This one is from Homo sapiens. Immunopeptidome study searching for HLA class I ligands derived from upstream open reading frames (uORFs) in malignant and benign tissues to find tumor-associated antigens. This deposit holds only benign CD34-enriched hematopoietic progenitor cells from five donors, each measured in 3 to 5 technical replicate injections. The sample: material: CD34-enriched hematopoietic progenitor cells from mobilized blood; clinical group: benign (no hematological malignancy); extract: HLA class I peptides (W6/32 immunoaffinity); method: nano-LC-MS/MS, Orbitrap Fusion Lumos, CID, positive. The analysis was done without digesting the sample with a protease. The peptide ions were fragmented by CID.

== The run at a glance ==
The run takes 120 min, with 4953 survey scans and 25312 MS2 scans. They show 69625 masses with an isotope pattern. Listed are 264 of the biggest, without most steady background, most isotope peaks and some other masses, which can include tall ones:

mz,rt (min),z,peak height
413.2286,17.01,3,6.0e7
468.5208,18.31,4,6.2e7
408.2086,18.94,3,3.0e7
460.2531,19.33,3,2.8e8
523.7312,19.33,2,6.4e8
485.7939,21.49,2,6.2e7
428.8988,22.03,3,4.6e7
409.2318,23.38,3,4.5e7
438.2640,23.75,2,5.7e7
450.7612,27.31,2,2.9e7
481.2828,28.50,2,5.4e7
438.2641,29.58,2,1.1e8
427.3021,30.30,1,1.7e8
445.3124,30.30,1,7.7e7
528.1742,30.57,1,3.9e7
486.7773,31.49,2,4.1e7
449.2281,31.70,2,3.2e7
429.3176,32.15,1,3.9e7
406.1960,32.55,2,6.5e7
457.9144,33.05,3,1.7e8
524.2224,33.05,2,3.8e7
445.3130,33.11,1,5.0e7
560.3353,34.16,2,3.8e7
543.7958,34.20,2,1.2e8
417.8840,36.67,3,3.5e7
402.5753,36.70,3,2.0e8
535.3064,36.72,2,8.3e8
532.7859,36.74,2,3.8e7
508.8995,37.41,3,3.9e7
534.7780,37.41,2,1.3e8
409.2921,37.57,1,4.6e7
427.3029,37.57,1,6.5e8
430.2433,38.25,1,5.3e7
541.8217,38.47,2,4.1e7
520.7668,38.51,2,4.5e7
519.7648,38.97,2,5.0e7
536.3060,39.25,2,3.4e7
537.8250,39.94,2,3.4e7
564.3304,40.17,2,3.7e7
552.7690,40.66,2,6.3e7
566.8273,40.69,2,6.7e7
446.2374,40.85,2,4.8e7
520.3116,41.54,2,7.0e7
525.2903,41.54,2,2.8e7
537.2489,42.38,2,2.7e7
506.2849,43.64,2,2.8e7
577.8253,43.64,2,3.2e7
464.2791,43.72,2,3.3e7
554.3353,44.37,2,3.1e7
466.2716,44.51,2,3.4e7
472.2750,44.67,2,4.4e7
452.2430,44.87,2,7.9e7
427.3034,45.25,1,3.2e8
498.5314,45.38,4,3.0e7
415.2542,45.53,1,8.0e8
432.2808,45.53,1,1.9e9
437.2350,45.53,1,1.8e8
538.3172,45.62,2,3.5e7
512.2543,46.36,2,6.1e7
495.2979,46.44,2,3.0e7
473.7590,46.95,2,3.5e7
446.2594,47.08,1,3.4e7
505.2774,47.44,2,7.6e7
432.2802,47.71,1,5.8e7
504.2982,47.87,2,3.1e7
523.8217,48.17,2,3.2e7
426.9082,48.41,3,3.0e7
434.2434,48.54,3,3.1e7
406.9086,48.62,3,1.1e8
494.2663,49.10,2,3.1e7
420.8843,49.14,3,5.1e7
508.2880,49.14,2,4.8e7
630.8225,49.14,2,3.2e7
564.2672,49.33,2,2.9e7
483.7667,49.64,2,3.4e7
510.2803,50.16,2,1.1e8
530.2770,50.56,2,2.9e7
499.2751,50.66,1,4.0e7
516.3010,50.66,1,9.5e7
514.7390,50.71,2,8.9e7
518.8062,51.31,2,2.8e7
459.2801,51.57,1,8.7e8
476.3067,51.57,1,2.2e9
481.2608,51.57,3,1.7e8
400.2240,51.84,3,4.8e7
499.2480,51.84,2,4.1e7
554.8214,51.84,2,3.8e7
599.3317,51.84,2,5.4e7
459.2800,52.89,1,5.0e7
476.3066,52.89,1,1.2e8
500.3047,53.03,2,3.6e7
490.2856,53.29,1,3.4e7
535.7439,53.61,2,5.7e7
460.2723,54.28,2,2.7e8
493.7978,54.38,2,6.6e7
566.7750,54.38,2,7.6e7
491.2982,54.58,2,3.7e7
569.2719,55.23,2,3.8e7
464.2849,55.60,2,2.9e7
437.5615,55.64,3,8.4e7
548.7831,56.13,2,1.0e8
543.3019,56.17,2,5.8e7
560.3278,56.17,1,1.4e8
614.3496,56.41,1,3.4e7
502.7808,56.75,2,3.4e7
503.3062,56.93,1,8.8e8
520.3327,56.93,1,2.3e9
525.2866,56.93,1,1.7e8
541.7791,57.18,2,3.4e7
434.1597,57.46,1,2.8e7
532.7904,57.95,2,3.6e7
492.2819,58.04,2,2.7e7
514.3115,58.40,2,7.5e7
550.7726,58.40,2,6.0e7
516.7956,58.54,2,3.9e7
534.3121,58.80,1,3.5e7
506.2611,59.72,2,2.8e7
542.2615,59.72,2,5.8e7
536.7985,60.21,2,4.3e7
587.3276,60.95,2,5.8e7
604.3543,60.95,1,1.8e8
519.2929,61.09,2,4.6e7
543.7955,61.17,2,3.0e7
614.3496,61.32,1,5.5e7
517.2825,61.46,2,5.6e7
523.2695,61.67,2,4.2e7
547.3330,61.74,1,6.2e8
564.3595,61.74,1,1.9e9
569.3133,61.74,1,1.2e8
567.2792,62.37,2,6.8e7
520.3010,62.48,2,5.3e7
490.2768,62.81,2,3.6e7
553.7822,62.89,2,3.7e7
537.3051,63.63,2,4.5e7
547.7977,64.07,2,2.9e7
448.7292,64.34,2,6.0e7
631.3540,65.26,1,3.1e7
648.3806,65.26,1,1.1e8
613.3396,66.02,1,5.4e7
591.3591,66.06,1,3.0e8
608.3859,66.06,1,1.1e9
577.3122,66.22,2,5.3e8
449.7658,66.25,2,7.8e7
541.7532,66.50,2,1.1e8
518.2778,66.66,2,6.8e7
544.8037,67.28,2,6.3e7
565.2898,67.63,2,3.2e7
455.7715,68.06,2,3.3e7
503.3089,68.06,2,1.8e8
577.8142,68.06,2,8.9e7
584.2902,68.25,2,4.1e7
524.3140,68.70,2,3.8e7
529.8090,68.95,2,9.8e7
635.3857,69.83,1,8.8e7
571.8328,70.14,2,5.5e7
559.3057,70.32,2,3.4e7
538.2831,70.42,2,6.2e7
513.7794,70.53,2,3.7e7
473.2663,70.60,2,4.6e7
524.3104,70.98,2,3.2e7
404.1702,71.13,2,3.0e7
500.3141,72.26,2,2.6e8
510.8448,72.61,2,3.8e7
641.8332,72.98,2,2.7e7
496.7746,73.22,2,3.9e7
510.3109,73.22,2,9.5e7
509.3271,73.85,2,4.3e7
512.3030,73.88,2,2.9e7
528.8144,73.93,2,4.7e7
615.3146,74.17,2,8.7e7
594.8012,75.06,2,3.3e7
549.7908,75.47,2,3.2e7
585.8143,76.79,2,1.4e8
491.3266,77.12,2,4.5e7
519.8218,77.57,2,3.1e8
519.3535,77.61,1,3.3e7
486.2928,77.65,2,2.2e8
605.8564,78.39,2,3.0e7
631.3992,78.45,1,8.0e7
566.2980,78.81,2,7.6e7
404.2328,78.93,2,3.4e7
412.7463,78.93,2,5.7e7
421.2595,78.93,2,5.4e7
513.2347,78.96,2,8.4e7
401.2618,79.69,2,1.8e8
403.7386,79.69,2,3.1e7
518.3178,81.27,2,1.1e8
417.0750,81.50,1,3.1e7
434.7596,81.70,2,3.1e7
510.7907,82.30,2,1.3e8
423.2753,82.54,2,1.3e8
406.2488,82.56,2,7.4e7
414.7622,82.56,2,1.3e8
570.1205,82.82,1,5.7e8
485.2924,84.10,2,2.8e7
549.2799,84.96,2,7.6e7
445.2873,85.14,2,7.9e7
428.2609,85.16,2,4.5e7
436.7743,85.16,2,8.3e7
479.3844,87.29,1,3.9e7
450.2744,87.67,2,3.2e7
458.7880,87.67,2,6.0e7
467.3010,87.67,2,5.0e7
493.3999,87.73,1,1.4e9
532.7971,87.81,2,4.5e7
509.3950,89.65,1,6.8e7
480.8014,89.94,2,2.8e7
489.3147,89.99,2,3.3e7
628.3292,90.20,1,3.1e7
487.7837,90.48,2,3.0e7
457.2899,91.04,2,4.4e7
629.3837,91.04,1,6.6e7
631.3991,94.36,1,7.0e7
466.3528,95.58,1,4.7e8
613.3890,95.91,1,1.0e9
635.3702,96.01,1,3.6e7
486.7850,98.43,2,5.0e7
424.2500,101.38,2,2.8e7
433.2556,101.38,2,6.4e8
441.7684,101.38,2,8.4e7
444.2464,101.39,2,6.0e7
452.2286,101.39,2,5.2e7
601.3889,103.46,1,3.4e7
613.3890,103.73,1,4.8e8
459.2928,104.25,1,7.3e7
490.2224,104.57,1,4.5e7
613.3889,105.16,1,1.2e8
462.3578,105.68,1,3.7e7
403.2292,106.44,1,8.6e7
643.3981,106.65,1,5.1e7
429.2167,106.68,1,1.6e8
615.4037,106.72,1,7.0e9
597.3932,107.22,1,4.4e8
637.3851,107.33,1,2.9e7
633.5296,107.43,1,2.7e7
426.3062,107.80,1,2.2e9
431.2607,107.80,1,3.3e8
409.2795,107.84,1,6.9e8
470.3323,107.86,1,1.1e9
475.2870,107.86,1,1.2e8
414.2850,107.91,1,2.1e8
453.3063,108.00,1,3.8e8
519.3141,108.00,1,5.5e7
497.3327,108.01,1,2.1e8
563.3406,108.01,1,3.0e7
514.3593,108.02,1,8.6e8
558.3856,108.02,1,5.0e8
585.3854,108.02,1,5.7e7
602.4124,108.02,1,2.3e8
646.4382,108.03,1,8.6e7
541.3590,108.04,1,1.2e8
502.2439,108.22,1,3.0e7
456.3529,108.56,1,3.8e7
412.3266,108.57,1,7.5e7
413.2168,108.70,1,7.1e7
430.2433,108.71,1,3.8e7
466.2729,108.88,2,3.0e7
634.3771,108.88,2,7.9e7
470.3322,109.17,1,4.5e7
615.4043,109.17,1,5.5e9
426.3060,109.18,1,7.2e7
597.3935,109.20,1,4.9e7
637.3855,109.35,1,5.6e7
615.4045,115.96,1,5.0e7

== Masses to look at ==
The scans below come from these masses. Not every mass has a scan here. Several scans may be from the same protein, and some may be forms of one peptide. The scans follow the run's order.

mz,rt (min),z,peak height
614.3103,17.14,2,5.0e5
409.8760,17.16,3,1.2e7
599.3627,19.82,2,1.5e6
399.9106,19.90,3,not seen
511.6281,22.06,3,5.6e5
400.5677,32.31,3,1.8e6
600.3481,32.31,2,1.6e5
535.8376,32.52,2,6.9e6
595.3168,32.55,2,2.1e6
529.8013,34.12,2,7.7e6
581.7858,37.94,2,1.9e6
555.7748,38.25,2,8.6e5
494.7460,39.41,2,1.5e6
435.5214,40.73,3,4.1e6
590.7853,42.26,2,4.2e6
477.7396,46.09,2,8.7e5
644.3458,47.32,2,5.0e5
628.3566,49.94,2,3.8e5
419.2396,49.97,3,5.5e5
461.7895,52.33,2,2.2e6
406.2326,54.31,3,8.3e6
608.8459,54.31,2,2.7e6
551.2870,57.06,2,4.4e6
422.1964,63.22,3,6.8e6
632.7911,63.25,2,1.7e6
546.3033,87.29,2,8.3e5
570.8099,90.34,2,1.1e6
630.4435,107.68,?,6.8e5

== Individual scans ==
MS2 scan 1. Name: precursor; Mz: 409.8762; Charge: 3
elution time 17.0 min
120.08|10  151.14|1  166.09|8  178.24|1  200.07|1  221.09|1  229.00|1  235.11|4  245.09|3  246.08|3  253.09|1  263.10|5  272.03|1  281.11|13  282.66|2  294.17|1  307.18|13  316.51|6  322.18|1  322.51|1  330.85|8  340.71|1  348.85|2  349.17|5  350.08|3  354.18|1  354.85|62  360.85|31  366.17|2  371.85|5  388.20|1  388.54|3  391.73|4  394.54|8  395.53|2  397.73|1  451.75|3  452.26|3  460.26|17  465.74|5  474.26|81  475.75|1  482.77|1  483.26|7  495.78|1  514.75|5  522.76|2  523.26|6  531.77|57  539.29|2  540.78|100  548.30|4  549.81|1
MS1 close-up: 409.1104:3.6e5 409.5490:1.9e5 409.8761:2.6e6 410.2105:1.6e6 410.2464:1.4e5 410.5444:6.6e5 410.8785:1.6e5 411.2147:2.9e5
Candidate peptides:
- HRNRVFHDF (0.99)
Fragment ions: immonium F 120.08 | y1 166.09 | y2-H2O 263.10 | y2 281.11 | b4++ 282.66 | b2 294.17 | b7-NH3++ 465.74 | b7++ 474.26 | b8-H2O++ 522.76 | b8-NH3++ 523.26 | b8++ 531.77

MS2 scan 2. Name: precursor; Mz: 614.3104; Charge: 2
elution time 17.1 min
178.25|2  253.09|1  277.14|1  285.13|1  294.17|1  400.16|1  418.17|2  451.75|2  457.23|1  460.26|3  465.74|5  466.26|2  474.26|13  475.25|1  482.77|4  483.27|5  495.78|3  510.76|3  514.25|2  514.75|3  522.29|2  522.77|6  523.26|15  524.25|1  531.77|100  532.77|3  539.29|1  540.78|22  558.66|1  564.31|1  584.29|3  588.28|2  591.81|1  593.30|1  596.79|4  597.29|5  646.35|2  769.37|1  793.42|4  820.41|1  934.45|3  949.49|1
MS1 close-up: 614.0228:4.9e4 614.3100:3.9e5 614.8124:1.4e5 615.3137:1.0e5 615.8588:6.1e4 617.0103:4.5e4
The same neutral mass as scan 1, in a different charge state and at about the same time. Shared peaks include that scan's b2, b7++ and b8++.
Candidate peptides:
- HRNRVFHDF (0.99)
Fragment ions: internal-HD 253.09 | b2-NH3 277.14 | internal-FH 285.13 | b2 294.17 | y3-H2O 400.16 | y3 418.17 | b7-NH3++ 465.74 | b7++ 474.26 | b8-H2O++ 522.77 | b8-NH3++ 523.26 | b8++ 531.77 | b4 564.31 | b5-NH3 646.35 | b6-NH3 793.42 | y6 820.41 | y7 934.45

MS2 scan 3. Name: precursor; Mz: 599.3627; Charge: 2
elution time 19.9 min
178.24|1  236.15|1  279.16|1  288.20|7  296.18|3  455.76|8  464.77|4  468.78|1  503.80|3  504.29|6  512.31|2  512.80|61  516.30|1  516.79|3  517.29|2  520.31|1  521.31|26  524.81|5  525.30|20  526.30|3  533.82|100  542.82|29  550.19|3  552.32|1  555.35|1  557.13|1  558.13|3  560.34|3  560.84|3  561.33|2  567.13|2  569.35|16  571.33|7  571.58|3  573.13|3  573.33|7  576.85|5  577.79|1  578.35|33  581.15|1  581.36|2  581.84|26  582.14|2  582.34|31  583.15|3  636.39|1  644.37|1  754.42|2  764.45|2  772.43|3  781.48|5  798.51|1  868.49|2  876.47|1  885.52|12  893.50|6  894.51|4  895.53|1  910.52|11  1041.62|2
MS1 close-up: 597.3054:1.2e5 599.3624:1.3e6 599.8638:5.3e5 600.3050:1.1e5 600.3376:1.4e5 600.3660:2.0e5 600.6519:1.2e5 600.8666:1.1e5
Candidate peptides:
- RRLQVQERL (0.99)
Fragment ions: y2 288.20 | b2-NH3 296.18 | b7++ 455.76 | y8-H2O++ 512.31 | y8++ 521.31 | b8-H2O++ 524.81 | b8-NH3++ 525.30 | b8++ 533.82 | b5-NH3 636.39 | y5 644.37 | y6-H2O 754.42 | b6-NH3 764.45 | y6 772.43 | b6 781.48 | y7-NH3 868.49 | y7 885.52 | b7-NH3 893.50 | b7 910.52 | y8 1041.62

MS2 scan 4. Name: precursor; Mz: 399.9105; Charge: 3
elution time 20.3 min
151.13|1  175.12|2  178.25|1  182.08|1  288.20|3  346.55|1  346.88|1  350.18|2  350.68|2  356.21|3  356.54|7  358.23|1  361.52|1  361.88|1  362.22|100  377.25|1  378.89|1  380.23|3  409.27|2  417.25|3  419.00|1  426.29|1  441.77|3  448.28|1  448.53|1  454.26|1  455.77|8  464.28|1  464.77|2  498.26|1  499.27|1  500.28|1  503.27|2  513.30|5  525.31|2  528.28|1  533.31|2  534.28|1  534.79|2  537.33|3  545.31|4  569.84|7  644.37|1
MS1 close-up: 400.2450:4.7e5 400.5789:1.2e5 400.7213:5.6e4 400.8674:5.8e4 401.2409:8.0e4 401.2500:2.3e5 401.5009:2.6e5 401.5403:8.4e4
Same neutral mass as scan 3, in a different charge state and at about the same time. Shared peaks include that scan's b7++, y2 and y5.
Candidate peptides:
- RRLQVQERL (0.90)
Fragment ions: y2 288.20 | b3-NH3 409.27 | y3 417.25 | b3 426.29 | b7++ 455.77 | b8-NH3++ 525.31 | y4-NH3 528.28 | b4-NH3 537.33 | y4 545.31 | y5 644.37

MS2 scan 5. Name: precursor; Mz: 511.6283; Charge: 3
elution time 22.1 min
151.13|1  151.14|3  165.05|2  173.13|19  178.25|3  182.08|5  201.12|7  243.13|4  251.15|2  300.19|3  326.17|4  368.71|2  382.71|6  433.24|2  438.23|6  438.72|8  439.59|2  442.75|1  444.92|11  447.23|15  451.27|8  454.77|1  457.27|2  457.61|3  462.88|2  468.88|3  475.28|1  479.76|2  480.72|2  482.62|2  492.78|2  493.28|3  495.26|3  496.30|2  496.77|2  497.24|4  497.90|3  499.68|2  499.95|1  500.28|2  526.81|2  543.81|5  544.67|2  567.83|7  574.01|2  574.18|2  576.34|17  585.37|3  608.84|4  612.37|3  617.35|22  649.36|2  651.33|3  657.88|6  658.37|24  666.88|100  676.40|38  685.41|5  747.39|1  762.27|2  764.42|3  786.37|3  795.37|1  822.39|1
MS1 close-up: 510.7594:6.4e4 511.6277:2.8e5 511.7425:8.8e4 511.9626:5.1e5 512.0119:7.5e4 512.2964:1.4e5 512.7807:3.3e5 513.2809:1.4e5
Candidate peptides:
- SIVFHRKKNLQY (0.99)
Fragment ions: a2 173.13 | y1 182.08 | b2 201.12 | b3 300.19 | y10+++ 444.92 | y7++ 475.28 | y11+++ 482.62 | y8++ 543.81 | y9-NH3++ 608.84 | b10++ 612.37 | y9++ 617.35 | y10-NH3++ 658.37 | y10++ 666.88 | b11++ 676.40

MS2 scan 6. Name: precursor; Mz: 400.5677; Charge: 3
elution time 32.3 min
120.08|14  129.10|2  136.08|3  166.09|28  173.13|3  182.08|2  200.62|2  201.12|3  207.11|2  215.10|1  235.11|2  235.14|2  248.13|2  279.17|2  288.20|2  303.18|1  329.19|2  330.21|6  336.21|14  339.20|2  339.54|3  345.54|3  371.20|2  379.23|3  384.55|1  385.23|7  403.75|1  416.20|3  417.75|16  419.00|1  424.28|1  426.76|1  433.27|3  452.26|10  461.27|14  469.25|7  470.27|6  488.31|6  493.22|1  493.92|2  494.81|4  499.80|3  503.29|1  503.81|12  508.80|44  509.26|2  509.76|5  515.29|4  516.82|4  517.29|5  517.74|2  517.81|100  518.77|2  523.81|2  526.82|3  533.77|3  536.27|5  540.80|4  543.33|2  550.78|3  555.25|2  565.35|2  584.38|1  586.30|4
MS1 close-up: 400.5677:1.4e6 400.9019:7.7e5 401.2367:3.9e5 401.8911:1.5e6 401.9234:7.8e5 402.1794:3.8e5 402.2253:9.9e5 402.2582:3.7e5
Candidate peptides:
- ARLEKVHSLF (0.90)
Fragment ions: immonium F 120.08 | y1 166.09 | internal-SL-CO 173.13 | internal-SL 201.12 | y2 279.17 | b7++ 417.75 | b4-H2O 452.26 | b8++ 461.27 | b4 470.27 | b9-H2O++ 508.80 | b9++ 517.81

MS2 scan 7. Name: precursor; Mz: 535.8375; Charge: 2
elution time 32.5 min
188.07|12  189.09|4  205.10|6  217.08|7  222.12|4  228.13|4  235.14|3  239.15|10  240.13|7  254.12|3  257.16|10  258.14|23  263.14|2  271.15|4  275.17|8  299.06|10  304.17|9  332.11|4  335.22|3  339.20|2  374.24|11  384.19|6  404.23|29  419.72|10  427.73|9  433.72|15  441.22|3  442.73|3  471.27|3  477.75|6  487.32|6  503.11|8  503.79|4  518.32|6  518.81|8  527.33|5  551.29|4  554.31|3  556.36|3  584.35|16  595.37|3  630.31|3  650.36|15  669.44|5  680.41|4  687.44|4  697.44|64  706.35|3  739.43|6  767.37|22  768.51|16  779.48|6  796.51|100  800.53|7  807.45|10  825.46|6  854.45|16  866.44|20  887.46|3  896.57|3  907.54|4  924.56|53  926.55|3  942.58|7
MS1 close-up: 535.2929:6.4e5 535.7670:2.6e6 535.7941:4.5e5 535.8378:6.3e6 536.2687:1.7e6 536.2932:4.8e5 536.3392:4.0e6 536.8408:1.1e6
Candidate peptides:
- NRLSLLVQK (0.99)
Fragment ions: internal-VQ 228.13 | b2-NH3 254.12 | y2-H2O 257.16 | y2-NH3 258.14 | b2 271.15 | y2 275.17 | y3 374.24 | b4 471.27 | y4 487.32 | parent-NH3++ 527.33 | a5 556.36 | b5 584.35 | a6 669.44 | b6-NH3 680.41 | y6 687.44 | b6 697.44 | a7 768.51 | b7-NH3 779.48 | b7 796.51 | y7 800.53 | a8 896.57 | b8-NH3 907.54 | b8 924.56
Probably co-isolated: SEDGKIHVW (2+), giving y1 205.10 | b2 217.08 | y2 304.17 | b3 332.11 | y3 441.22 | y4 554.31 | b6 630.31 | y6 739.43 | b7 767.37 | y7 854.45 | b8 866.44

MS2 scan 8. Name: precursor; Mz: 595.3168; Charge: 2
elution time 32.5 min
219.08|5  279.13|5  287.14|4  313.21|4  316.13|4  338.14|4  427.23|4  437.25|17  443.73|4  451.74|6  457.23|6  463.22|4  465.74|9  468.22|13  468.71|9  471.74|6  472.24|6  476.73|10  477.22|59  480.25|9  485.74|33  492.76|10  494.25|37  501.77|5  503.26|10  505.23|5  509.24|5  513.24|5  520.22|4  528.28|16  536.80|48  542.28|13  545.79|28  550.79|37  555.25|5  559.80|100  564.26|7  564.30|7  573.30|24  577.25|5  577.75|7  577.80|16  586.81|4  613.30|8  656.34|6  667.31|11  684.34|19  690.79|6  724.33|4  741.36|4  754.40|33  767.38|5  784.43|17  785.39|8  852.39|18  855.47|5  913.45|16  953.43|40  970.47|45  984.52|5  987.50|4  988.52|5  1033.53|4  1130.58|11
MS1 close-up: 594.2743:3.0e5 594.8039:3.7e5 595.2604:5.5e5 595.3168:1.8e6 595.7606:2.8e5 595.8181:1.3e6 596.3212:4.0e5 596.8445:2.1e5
Candidate peptides:
- RRMWATQGLA (0.99)
Fragment ions: internal-TQG 287.14 | b2 313.21 | b3-NH3 427.23 | b7-NH3++ 457.23 | b7++ 465.74 | y5-NH3 472.24 | b8-NH3++ 485.74 | b8++ 494.25 | b9-NH3++ 542.28 | b9++ 550.79 | parent-NH3++ 586.81 | b4-NH3 613.30 | b5-NH3 684.34 | b6-NH3 785.39 | b7-NH3 913.45 | b8-NH3 970.47 | b8 987.50 | y9 1033.53

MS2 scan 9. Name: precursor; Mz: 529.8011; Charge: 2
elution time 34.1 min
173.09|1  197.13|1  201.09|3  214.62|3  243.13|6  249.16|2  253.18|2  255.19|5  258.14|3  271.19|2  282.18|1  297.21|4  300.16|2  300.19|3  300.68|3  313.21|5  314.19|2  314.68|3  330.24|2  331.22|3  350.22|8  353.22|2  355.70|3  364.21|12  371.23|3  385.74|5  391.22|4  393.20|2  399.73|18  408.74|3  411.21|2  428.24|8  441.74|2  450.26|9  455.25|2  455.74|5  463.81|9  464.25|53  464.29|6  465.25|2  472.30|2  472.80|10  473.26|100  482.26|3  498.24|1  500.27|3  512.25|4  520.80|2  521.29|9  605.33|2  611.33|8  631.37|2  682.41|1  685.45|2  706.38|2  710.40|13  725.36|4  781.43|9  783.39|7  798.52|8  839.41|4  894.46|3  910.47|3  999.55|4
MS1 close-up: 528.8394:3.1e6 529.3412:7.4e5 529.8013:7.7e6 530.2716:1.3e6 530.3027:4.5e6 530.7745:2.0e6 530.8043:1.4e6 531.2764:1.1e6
Candidate peptides:
- RRDSIVAEL (0.99)
Fragment ions: internal-AE-CO 173.09 | internal-AE 201.09 | y2-H2O 243.13 | b4++ 258.14 | internal-SIV-H2O 282.18 | internal-VAE 300.16 | internal-SIV 300.19 | b2 313.21 | b5++ 314.68 | b6-NH3++ 355.70 | b6++ 364.21 | internal-SIVA 371.23 | b7-NH3++ 391.22 | b7++ 399.73 | b3-NH3 411.21 | b3 428.24 | b8-H2O++ 455.25 | b8-NH3++ 455.74 | b8++ 464.25 | b4-NH3 498.24 | parent-H2O++ 520.80 | parent-NH3++ 521.29 | b5-NH3 611.33 | y6 631.37 | b6-NH3 710.40 | b7-NH3 781.43 | b8-NH3 910.47

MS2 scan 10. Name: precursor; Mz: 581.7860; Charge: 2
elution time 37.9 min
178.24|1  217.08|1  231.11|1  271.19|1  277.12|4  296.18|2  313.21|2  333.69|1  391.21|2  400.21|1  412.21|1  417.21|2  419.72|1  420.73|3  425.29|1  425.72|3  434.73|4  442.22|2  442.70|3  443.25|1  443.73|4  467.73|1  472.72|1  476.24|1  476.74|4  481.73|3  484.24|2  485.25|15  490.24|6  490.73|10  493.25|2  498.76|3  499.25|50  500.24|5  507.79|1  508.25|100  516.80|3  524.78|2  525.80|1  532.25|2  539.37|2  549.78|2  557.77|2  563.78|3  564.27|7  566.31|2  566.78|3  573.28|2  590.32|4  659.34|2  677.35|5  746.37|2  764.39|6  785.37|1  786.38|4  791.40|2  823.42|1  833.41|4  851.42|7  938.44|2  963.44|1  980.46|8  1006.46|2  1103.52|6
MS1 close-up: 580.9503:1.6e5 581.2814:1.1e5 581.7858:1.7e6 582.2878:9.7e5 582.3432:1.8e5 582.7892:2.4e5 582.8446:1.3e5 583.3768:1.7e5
Candidate peptides: no reliable match

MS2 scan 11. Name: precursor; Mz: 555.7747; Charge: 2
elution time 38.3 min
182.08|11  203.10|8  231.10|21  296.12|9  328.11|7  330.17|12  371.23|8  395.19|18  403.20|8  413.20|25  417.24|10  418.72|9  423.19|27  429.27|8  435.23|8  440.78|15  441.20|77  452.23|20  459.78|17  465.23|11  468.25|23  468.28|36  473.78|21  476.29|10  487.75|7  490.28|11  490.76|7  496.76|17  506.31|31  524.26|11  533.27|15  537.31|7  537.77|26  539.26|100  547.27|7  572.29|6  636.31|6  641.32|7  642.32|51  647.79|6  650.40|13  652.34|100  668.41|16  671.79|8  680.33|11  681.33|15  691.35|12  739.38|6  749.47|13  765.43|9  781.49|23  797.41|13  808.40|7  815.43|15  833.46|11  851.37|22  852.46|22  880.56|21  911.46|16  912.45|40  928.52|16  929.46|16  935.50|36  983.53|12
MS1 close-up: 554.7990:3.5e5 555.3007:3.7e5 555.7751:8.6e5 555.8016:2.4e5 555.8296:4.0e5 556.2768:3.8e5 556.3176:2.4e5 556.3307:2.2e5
Candidate peptides:
- EESILSRNY (0.99)
Fragment ions: y1 182.08 | a2 231.10 | y2 296.12 | b3-H2O 328.11 | internal-ESI 330.17 | b4-H2O 441.20 | y3 452.23 | b8++ 465.23 | y4 539.26 | b5 572.29 | b6-H2O 641.32 | y5 652.34 | y6 765.43 | b7-H2O 797.41 | b7 815.43 | y7 852.46 | b8-H2O 911.46 | b8-NH3 912.45
Probably co-isolated: RLQEDPPVGV (2+), giving y4 371.23 | y5 468.28 | b5 642.32 | b6 739.38 | b8 935.50

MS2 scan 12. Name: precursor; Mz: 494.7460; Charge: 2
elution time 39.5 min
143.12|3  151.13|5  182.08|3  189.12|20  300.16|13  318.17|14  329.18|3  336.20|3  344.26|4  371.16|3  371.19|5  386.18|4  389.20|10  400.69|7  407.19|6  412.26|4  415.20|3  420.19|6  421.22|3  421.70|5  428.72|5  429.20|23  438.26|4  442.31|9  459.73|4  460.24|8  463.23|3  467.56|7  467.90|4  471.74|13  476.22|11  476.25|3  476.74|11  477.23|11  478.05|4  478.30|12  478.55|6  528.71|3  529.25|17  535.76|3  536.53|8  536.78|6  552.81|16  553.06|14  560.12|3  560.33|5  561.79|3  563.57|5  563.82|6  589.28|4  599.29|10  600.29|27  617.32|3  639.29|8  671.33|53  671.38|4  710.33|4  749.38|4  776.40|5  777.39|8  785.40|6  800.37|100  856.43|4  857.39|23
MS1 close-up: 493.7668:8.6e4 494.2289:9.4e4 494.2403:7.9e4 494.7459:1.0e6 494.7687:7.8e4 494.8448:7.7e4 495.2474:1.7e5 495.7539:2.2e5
Candidate peptides:
- GRWEAAEGL (0.99)
Fragment ions: y2 189.12 | y3-H2O 300.16 | y3 318.17 | y4-H2O 371.19 | y4 389.20 | b7++ 400.69 | b8-H2O++ 420.19 | b8++ 429.20 | y5 460.24 | b4 529.25 | y6 589.28 | b5 600.29 | b6 671.33 | b7 800.37 | b8 857.39

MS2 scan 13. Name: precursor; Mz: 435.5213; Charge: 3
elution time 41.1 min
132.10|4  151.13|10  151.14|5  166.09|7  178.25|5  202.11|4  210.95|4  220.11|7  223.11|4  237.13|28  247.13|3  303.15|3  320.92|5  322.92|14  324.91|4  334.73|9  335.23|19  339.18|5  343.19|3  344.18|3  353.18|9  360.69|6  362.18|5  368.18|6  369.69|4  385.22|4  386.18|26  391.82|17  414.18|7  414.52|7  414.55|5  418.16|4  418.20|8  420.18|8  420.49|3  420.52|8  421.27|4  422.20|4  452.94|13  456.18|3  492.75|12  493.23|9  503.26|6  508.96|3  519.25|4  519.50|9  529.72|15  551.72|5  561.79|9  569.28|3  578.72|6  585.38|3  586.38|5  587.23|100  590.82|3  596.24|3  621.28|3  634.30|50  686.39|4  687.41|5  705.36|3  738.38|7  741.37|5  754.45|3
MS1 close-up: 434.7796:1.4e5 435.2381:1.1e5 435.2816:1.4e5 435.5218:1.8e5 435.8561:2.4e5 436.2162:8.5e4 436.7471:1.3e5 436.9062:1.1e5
Candidate peptides: no confident match

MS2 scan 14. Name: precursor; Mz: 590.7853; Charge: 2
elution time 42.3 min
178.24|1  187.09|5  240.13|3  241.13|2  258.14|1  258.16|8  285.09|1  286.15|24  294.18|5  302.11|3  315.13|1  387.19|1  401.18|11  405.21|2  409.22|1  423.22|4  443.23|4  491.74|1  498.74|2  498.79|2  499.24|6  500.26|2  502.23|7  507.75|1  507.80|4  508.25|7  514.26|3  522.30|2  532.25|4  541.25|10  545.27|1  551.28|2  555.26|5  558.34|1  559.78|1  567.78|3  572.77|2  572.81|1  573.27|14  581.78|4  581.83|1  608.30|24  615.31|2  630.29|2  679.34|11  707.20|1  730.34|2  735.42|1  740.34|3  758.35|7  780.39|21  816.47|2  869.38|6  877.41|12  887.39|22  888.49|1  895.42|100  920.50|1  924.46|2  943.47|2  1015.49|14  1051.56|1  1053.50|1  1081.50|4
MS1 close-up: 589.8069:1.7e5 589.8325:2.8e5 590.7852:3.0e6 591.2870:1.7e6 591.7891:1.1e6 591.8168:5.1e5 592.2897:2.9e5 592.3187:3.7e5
Candidate peptides:
- VWDTAGQEKF (0.99)
Fragment ions: internal-EK-H2O 240.13 | internal-EK 258.14 | a2 258.16 | b2 286.15 | y2 294.18 | internal-WD 302.11 | internal-GQE 315.13 | b3 401.18 | y3-H2O 405.21 | y3 423.22 | internal-GQEK 443.23 | b9-H2O++ 499.24 | b4 502.23 | b9++ 508.25 | y9-H2O++ 532.25 | y9++ 541.25 | a5 545.27 | y4 551.28 | b5-H2O 555.26 | b5 573.27 | parent-H2O++ 581.78 | y5 608.30 | b6 630.29 | y6 679.34 | b7-H2O 740.34 | b7 758.35 | y7 780.39 | b8-H2O 869.38 | y8-H2O 877.41 | b8 887.39 | y8 895.42 | b9 1015.49 | y9 1081.50

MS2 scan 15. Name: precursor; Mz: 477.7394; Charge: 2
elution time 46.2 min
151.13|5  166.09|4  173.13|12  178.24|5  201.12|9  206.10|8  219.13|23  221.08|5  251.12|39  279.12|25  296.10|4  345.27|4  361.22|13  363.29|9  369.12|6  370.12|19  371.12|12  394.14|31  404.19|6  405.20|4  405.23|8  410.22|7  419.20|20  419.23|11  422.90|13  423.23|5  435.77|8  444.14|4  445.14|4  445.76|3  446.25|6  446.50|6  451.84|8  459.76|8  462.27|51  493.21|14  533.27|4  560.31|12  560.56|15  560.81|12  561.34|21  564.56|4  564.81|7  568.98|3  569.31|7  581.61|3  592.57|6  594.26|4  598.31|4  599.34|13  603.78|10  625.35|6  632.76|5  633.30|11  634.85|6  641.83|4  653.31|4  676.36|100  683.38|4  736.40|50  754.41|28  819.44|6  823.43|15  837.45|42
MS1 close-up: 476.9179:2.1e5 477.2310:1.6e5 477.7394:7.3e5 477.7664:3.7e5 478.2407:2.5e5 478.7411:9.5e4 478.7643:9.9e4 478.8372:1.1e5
Candidate peptides:
- MFDVTSRV (0.99)
Fragment ions: internal-VT-CO 173.13 | internal-VT 201.12 | a2 251.12 | b2 279.12 | y3 361.22 | b3 394.14 | b7++ 419.20 | y4 462.27 | b4 493.21 | y5 561.34 | b5 594.26 | y6 676.36 | y7 823.43

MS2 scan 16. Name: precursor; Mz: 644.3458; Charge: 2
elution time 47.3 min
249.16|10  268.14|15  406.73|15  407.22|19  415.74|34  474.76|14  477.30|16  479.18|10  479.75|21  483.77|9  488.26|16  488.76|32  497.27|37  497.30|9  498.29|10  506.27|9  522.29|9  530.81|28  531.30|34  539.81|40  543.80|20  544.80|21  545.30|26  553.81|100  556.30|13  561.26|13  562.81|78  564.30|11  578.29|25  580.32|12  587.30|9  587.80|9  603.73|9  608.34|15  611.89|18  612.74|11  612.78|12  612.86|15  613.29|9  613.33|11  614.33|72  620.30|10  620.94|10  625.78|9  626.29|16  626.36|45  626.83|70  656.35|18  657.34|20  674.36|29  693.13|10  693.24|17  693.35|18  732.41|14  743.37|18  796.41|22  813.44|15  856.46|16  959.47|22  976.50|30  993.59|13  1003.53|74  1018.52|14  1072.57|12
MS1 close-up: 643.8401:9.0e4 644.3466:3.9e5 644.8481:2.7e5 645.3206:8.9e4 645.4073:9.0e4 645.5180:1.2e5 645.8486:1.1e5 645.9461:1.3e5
Candidate peptides:
- QRFLERYIY (0.99)
Fragment ions: b2-NH3 268.14 | b6-H2O++ 406.73 | b6-NH3++ 407.22 | b6++ 415.74 | b7-H2O++ 488.26 | b7-NH3++ 488.76 | b7++ 497.27 | b8-H2O++ 544.80 | b8-NH3++ 545.30 | b8++ 553.81 | y8++ 580.32 | y4 614.33 | b5-H2O 656.35 | b5-NH3 657.34 | b5 674.36 | y5 743.37 | b6-NH3 813.44 | y6 856.46 | b7-NH3 976.50 | y7 1003.53

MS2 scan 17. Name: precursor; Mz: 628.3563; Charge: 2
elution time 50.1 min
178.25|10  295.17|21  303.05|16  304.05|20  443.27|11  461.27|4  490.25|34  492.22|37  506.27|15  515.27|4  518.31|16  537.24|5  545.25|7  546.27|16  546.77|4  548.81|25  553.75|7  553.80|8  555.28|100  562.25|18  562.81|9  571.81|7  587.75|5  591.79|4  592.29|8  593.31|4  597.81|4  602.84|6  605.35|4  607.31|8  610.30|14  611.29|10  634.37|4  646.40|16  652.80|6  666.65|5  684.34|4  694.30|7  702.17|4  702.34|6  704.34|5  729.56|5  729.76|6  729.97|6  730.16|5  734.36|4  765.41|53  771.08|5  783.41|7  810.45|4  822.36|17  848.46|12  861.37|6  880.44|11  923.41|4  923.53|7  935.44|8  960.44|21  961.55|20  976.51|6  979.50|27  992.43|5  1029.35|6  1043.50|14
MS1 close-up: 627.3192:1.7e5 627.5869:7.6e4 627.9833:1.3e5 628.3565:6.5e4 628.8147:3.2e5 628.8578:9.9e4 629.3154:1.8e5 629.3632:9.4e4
Candidate peptides:
- TRFLKSDIYL (0.99)
Fragment ions: y2 295.17 | b4 518.31 | b9-H2O++ 553.80 | b9++ 562.81 | b5 646.40 | b7 848.46 | b8 961.55
Probably co-isolated: GRYDMAQLRF (2+), giving b4 492.22 | y5 634.37 | b6 694.30 | y6 765.41 | b7 822.36 | b8 935.44 | y8 1043.50

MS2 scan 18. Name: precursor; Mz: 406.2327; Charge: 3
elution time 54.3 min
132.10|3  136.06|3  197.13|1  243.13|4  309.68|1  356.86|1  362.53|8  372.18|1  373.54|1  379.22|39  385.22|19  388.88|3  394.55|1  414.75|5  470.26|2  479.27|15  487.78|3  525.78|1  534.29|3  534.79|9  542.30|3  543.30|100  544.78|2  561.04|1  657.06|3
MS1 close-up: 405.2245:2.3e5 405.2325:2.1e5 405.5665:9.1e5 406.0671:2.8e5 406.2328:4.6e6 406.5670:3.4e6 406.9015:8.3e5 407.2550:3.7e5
Candidate peptides:
- WRFKPIEQL (0.99)
Fragment ions: y1 132.10 | y2-NH3 243.13 | b4++ 309.68 | y3-NH3 372.18 | b6++ 414.75 | b7-H2O++ 470.26 | b7++ 479.27 | b8-H2O++ 534.29 | b8-NH3++ 534.79 | b8++ 543.30

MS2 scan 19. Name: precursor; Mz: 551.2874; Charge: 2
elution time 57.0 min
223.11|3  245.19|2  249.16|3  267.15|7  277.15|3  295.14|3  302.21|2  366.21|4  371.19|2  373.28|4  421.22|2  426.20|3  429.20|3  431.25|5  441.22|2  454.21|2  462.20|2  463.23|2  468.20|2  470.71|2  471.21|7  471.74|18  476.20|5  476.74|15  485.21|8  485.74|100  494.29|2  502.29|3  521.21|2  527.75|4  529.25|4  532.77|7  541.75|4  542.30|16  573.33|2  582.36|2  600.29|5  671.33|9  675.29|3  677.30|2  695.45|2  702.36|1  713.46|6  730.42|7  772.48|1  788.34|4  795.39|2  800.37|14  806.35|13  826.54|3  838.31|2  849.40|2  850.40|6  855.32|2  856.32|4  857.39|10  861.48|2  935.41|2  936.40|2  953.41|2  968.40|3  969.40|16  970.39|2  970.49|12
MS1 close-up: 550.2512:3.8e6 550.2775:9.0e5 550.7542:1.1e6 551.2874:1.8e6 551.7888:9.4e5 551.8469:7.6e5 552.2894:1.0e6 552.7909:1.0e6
Compared with scan 12, this peptide measures about 113.08 Da heavier. The peaks in common include that scan's b4, b5, b6, b7, b8 and b8++. Moved by the same mass: scan 12's y2 to 302.21 (y3 here), y3 to 431.25 (y4 here), y4 to 502.29 (y5 here), y5 to 573.33 (y6 here), y6 to 702.36 (y7 here).
Candidate peptides:
- GRWEAAEGLL (0.99)
Fragment ions: y2 245.19 | y3 302.21 | internal-AEGL 371.19 | b8++ 429.20 | y4 431.25 | b9-H2O++ 476.74 | b9++ 485.74 | y5 502.29 | b4 529.25 | y6 573.33 | b5 600.29 | b6 671.33 | y7 702.36 | b7 800.37 | b8 857.39

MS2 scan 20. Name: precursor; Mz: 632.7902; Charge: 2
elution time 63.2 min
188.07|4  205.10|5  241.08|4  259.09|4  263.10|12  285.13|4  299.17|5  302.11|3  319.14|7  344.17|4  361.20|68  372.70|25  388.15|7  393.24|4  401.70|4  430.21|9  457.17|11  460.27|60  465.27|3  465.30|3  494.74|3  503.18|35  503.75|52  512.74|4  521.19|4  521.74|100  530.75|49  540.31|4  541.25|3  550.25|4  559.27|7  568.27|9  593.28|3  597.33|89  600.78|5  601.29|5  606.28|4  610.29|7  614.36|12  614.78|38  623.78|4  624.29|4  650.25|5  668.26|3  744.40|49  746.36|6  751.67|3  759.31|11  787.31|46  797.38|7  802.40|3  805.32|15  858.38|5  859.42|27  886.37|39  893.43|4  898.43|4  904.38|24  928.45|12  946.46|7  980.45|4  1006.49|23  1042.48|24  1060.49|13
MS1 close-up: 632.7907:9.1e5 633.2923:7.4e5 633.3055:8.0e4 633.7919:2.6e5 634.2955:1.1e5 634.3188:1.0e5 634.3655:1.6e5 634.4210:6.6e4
Candidate peptides:
- EEFDFHVRW (0.99)
Fragment ions: y1 205.10 | b2-H2O 241.08 | b2 259.09 | internal-FD 263.10 | internal-FH 285.13 | y4++ 299.17 | y2-NH3 344.17 | y2 361.20 | y5++ 372.70 | b3-H2O 388.15 | internal-HVR 393.24 | y6++ 430.21 | y3 460.27 | y7-H2O++ 494.74 | b4-H2O 503.18 | y7++ 503.75 | b4 521.19 | b8-H2O++ 521.74 | b8++ 530.75 | internal-FHVR 540.31 | y8-H2O++ 559.27 | y8++ 568.27 | y4 597.33 | parent-H2O++ 623.78 | parent-H2O++ M+1 624.29 | b5-H2O 650.25 | b5 668.26 | y5 744.40 | b6-H2O 787.31 | b6 805.32 | y6 859.42 | b7-H2O 886.37 | b7 904.38 | y7 1006.49 | b8-H2O 1042.48 | b8 1060.49

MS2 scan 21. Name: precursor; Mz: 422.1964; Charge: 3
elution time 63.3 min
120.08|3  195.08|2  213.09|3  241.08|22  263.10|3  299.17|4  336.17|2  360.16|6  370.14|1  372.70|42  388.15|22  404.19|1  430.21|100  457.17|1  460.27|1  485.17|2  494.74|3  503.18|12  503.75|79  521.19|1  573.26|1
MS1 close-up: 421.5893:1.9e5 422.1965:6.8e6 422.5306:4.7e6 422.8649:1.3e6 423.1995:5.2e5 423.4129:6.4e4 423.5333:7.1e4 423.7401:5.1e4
Same neutral mass as scan 20, in a different charge state and at about the same time. Recurring here: that scan's b4, y3, y4++, y5++, y6++ and y7++.
Candidate peptides:
- EEFDFHVRW (0.99)
Fragment ions: immonium F 120.08 | b2-H2O 241.08 | internal-FD 263.10 | y4++ 299.17 | y7+++ 336.17 | y5++ 372.70 | b3-H2O 388.15 | y6++ 430.21 | y3 460.27 | y7-H2O++ 494.74 | b4-H2O 503.18 | y7++ 503.75 | b4 521.19

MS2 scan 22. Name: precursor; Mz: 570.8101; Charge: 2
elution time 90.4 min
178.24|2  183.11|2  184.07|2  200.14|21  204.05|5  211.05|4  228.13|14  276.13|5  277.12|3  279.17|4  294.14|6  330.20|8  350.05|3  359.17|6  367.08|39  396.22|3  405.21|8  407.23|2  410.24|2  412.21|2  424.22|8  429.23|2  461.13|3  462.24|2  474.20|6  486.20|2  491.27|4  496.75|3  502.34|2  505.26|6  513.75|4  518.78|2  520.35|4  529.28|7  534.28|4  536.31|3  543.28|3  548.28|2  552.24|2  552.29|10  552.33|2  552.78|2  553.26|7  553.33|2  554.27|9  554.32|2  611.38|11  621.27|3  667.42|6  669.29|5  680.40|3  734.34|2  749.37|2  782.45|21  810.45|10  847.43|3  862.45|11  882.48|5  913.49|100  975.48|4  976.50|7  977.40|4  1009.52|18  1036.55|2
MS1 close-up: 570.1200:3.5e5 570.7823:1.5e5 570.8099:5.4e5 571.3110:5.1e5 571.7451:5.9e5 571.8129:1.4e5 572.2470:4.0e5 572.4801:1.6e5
Candidate peptides:
- NIMDFKLFL (0.99)
Fragment ions: a2 200.14 | b2 228.13 | y2 279.17 | b3 359.17 | b4 474.20 | b8-NH3++ 496.75 | y4-H2O 502.34 | b8++ 505.26 | y4 520.35 | b5 621.27 | y5 667.42 | b6 749.37 | y6 782.45 | b7 862.45 | y7 913.49 | b8 1009.52

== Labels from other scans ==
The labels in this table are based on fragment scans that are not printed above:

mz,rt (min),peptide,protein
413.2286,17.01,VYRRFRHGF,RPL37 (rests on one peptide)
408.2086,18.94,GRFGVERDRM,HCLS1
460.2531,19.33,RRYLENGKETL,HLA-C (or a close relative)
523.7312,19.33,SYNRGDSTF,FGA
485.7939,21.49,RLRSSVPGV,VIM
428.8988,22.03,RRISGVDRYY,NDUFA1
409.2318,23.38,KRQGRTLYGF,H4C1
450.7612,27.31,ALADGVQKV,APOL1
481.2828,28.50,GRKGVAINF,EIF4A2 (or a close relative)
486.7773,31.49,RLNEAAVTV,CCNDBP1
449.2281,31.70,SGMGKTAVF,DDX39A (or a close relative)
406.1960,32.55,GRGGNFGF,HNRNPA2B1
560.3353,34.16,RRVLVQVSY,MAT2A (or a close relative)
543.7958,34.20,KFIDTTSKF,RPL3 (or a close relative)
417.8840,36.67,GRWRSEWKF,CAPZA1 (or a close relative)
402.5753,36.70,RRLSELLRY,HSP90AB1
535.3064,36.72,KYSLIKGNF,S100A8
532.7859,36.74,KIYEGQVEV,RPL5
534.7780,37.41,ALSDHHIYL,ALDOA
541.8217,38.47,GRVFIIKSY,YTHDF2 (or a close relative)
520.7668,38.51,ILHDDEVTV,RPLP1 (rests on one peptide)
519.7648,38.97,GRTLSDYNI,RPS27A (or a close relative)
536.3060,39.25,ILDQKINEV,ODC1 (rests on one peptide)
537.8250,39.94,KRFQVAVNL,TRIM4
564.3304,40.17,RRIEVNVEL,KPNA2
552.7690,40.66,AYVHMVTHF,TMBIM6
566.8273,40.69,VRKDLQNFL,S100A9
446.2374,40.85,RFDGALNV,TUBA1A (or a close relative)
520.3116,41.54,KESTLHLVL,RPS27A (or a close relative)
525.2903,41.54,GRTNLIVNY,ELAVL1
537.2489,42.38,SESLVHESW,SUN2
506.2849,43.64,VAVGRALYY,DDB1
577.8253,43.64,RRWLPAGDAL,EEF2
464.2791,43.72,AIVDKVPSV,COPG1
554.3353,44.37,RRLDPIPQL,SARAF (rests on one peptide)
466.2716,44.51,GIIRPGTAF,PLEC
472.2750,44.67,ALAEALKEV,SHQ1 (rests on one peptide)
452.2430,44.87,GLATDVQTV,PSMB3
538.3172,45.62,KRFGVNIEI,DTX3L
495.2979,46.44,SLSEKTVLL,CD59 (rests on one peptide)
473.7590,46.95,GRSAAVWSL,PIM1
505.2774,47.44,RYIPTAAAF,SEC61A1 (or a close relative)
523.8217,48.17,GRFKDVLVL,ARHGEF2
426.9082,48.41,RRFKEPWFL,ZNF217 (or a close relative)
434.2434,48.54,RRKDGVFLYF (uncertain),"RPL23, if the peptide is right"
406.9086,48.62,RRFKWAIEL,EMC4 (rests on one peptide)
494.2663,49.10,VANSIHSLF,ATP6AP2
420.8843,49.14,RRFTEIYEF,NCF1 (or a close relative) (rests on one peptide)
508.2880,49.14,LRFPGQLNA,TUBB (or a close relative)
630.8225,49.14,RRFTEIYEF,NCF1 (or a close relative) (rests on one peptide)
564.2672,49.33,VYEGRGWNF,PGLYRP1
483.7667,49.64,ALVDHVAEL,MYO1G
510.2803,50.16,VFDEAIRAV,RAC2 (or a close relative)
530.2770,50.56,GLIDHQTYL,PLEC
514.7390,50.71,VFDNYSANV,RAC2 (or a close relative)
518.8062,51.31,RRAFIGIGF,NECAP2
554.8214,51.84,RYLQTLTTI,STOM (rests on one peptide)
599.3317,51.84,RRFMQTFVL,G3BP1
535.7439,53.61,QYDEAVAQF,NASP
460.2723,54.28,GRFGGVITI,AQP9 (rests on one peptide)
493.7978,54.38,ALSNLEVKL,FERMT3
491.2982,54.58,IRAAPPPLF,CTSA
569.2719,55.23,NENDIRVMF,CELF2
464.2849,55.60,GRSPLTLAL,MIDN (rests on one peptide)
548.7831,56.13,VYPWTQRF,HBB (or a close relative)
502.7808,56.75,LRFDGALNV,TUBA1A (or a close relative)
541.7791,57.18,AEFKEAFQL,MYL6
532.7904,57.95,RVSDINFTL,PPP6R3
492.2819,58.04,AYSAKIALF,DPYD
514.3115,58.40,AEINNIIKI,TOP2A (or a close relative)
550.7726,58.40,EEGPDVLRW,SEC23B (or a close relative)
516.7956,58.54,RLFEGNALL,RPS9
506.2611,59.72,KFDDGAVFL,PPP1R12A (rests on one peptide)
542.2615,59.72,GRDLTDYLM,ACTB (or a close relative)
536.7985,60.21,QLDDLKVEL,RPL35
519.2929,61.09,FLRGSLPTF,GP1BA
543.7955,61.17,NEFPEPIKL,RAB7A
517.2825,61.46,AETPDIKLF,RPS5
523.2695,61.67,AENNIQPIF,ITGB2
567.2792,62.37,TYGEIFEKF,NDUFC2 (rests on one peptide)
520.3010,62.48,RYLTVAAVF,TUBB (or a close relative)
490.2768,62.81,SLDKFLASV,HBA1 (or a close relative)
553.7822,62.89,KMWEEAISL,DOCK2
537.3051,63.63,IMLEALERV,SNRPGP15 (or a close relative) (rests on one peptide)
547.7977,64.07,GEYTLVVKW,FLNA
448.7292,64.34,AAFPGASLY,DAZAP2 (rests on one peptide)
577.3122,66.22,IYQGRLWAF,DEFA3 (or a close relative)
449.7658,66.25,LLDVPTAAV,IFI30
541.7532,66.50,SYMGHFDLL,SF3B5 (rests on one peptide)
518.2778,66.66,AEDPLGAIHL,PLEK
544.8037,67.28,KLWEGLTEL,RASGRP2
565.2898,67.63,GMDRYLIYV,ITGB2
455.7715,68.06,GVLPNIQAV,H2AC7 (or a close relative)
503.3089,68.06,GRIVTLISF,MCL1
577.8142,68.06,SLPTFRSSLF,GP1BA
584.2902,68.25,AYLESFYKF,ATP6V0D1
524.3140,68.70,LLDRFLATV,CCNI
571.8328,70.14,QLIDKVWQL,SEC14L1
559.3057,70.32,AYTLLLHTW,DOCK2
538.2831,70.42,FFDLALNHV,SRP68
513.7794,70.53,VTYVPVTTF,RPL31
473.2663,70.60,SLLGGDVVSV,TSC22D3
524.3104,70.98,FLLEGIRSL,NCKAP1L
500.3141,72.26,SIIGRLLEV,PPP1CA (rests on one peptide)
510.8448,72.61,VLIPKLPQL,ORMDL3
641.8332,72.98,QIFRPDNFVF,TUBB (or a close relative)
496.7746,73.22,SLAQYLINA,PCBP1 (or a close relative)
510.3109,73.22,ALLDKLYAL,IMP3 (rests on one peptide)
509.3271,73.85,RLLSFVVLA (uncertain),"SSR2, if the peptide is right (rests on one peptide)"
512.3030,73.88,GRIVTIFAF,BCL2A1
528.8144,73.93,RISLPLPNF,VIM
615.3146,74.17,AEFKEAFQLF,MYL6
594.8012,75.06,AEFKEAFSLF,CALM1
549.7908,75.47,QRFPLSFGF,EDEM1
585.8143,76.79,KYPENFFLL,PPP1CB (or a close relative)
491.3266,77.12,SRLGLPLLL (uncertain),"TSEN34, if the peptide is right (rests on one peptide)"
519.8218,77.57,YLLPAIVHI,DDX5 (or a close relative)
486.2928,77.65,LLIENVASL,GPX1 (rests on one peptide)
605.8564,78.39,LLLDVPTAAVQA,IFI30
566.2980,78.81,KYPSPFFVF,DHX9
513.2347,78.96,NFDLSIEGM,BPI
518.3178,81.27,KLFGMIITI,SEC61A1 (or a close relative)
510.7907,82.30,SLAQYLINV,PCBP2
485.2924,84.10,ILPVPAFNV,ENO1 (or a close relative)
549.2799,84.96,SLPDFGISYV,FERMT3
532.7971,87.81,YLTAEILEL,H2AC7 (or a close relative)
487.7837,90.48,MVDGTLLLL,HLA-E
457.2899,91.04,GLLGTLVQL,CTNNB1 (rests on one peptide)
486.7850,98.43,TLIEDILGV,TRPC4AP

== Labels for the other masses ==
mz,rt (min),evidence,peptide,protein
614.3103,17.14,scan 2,HRNRVFHDF,DDX6
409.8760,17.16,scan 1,HRNRVFHDF,DDX6
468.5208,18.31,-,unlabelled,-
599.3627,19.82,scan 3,RRLQVQERL,GCH1
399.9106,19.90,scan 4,RRLQVQERL,GCH1
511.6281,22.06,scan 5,SIVFHRKKNLQY,RAN
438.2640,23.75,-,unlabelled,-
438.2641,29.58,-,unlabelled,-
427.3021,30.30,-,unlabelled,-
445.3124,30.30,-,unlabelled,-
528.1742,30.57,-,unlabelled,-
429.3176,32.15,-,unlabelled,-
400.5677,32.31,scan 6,ARLEKVHSLF,SART3
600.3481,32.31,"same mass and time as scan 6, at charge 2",ARLEKVHSLF,SART3
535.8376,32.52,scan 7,NRLSLLVQK,RGS18
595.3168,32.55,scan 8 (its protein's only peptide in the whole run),RRMWATQGLA,MANF (rests on one peptide)
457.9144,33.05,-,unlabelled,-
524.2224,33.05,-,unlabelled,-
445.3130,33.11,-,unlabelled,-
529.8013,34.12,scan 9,RRDSIVAEL,COPE
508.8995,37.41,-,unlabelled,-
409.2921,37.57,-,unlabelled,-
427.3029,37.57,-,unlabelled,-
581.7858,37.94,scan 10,unlabelled,-
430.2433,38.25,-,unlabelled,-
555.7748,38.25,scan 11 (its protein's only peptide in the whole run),EESILSRNY,CCDC69 (rests on one peptide)
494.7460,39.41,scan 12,GRWEAAEGL,COPE
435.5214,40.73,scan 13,unlabelled,-
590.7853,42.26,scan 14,VWDTAGQEKF,RAN
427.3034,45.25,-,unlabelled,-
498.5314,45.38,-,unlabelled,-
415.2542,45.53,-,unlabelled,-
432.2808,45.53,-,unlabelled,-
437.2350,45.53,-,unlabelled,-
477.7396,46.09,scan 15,MFDVTSRV,RAN
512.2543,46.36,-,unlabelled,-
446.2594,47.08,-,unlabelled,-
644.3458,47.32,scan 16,QRFLERYIY,HLA-DPB1
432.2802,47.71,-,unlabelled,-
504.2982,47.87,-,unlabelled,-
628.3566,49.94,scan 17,TRFLKSDIYL,RGS18
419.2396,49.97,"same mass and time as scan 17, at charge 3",TRFLKSDIYL,RGS18
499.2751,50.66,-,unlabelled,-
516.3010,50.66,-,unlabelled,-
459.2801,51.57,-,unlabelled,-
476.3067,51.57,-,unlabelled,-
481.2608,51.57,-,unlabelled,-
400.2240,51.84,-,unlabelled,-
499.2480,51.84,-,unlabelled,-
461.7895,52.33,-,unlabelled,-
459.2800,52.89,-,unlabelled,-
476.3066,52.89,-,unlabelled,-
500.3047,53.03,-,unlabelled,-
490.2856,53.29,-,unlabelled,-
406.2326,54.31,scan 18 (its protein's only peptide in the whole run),WRFKPIEQL,ANAPC16 (rests on one peptide)
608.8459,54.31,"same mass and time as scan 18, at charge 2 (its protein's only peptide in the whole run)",WRFKPIEQL,ANAPC16 (rests on one peptide)
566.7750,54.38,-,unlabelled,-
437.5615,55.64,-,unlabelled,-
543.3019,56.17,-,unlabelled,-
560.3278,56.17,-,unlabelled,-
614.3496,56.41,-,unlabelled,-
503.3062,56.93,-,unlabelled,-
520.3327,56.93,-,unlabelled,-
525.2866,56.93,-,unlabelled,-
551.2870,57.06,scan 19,GRWEAAEGLL,COPE
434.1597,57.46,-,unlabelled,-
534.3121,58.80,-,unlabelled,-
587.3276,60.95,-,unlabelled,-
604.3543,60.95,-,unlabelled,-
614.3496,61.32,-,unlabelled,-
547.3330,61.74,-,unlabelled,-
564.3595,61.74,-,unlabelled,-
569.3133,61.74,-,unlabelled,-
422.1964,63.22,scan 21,EEFDFHVRW,USO1
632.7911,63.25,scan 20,EEFDFHVRW,USO1
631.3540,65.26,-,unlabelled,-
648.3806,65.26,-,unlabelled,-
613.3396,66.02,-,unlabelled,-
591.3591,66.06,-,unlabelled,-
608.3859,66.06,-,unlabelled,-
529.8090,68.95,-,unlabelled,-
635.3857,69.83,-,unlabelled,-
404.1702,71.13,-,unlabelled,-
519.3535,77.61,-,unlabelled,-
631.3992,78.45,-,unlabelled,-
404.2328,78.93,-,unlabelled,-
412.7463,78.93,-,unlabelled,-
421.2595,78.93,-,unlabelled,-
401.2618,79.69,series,"likely a PEG-type polymer or detergent, one of a series 44.026 Da apart in neutral mass",-
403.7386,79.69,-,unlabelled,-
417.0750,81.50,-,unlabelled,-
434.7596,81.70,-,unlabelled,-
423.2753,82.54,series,"likely a PEG-type polymer or detergent, one of a series 44.026 Da apart in neutral mass",-
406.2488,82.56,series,"likely a PEG-type polymer or detergent, one of a series 44.026 Da apart in neutral mass",-
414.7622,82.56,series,"likely a PEG-type polymer or detergent, one of a series 44.026 Da apart in neutral mass",-
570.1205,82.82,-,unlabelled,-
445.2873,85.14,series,"likely a PEG-type polymer or detergent, one of a series 44.026 Da apart in neutral mass",-
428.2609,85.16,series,"likely a PEG-type polymer or detergent, one of a series 44.026 Da apart in neutral mass",-
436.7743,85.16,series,"likely a PEG-type polymer or detergent, one of a series 44.026 Da apart in neutral mass",-
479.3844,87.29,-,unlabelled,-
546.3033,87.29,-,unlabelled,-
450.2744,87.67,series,"likely a PEG-type polymer or detergent, one of a series 44.026 Da apart in neutral mass",-
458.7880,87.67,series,"likely a PEG-type polymer or detergent, one of a series 44.026 Da apart in neutral mass",-
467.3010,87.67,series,"likely a PEG-type polymer or detergent, one of a series 44.026 Da apart in neutral mass",-
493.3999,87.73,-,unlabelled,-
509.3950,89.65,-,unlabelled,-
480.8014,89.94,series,"likely a PEG-type polymer or detergent, one of a series 44.026 Da apart in neutral mass",-
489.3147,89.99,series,"likely a PEG-type polymer or detergent, one of a series 44.026 Da apart in neutral mass",-
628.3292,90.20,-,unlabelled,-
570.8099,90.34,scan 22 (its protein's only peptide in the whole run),NIMDFKLFL,NEMP2 (rests on one peptide)
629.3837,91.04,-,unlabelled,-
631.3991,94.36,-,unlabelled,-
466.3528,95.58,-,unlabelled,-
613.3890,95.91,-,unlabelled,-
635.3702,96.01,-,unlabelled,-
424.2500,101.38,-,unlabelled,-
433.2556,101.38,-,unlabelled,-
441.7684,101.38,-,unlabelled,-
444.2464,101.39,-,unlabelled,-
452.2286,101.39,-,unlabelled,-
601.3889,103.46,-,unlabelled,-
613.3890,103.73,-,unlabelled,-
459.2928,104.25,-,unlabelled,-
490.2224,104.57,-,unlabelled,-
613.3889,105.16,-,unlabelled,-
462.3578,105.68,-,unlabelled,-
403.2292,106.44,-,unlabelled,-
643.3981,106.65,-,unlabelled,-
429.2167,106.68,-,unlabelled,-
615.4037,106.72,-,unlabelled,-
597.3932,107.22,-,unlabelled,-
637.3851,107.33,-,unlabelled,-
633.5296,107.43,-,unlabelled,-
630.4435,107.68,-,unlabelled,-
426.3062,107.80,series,"likely a PEG-type polymer or detergent, one of a series 44.026 Da apart in neutral mass",-
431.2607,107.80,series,"likely a PEG-type polymer or detergent, one of a series 44.026 Da apart in neutral mass",-
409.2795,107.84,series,"likely a PEG-type polymer or detergent, one of a series 44.026 Da apart in neutral mass",-
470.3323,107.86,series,"likely a PEG-type polymer or detergent, one of a series 44.026 Da apart in neutral mass",-
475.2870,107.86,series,"likely a PEG-type polymer or detergent, one of a series 44.026 Da apart in neutral mass",-
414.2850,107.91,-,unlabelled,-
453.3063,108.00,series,"likely a PEG-type polymer or detergent, one of a series 44.026 Da apart in neutral mass",-
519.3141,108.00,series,"likely a PEG-type polymer or detergent, one of a series 44.026 Da apart in neutral mass",-
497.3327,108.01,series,"likely a PEG-type polymer or detergent, one of a series 44.026 Da apart in neutral mass",-
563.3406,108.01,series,"likely a PEG-type polymer or detergent, one of a series 44.026 Da apart in neutral mass",-
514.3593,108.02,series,"likely a PEG-type polymer or detergent, one of a series 44.026 Da apart in neutral mass",-
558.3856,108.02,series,"likely a PEG-type polymer or detergent, one of a series 44.026 Da apart in neutral mass",-
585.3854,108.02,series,"likely a PEG-type polymer or detergent, one of a series 44.026 Da apart in neutral mass",-
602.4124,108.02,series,"likely a PEG-type polymer or detergent, one of a series 44.026 Da apart in neutral mass",-
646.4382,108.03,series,"likely a PEG-type polymer or detergent, one of a series 44.026 Da apart in neutral mass",-
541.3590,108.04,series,"likely a PEG-type polymer or detergent, one of a series 44.026 Da apart in neutral mass",-
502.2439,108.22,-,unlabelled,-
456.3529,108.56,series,"likely a PEG-type polymer or detergent, one of a series 44.026 Da apart in neutral mass",-
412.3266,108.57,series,"likely a PEG-type polymer or detergent, one of a series 44.026 Da apart in neutral mass",-
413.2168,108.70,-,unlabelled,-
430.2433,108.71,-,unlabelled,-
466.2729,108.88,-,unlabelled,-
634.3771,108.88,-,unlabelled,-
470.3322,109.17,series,"likely a PEG-type polymer or detergent, one of a series 44.026 Da apart in neutral mass",-
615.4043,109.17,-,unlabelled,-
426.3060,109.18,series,"likely a PEG-type polymer or detergent, one of a series 44.026 Da apart in neutral mass",-
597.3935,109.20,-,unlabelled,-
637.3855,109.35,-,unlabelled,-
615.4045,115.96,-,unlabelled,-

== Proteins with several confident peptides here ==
- Scans 5, 14 and 15: 3 peptides of GTP-binding nuclear protein Ran (RAN, P62826). These scans cover residues 63-72, 89-96 and 135-146 of its 216 residues.
- Scans 7 and 17: 2 peptides of Regulator of G-protein signaling 18 (RGS18, Q9NS28). These scans cover residues 46-54 and 190-199 of its 235 residues.
- Scans 9, 12 and 19: 3 peptides of Coatomer subunit epsilon (COPE, O14579). These scans cover residues 96-104 and 230-239 of its 308 residues.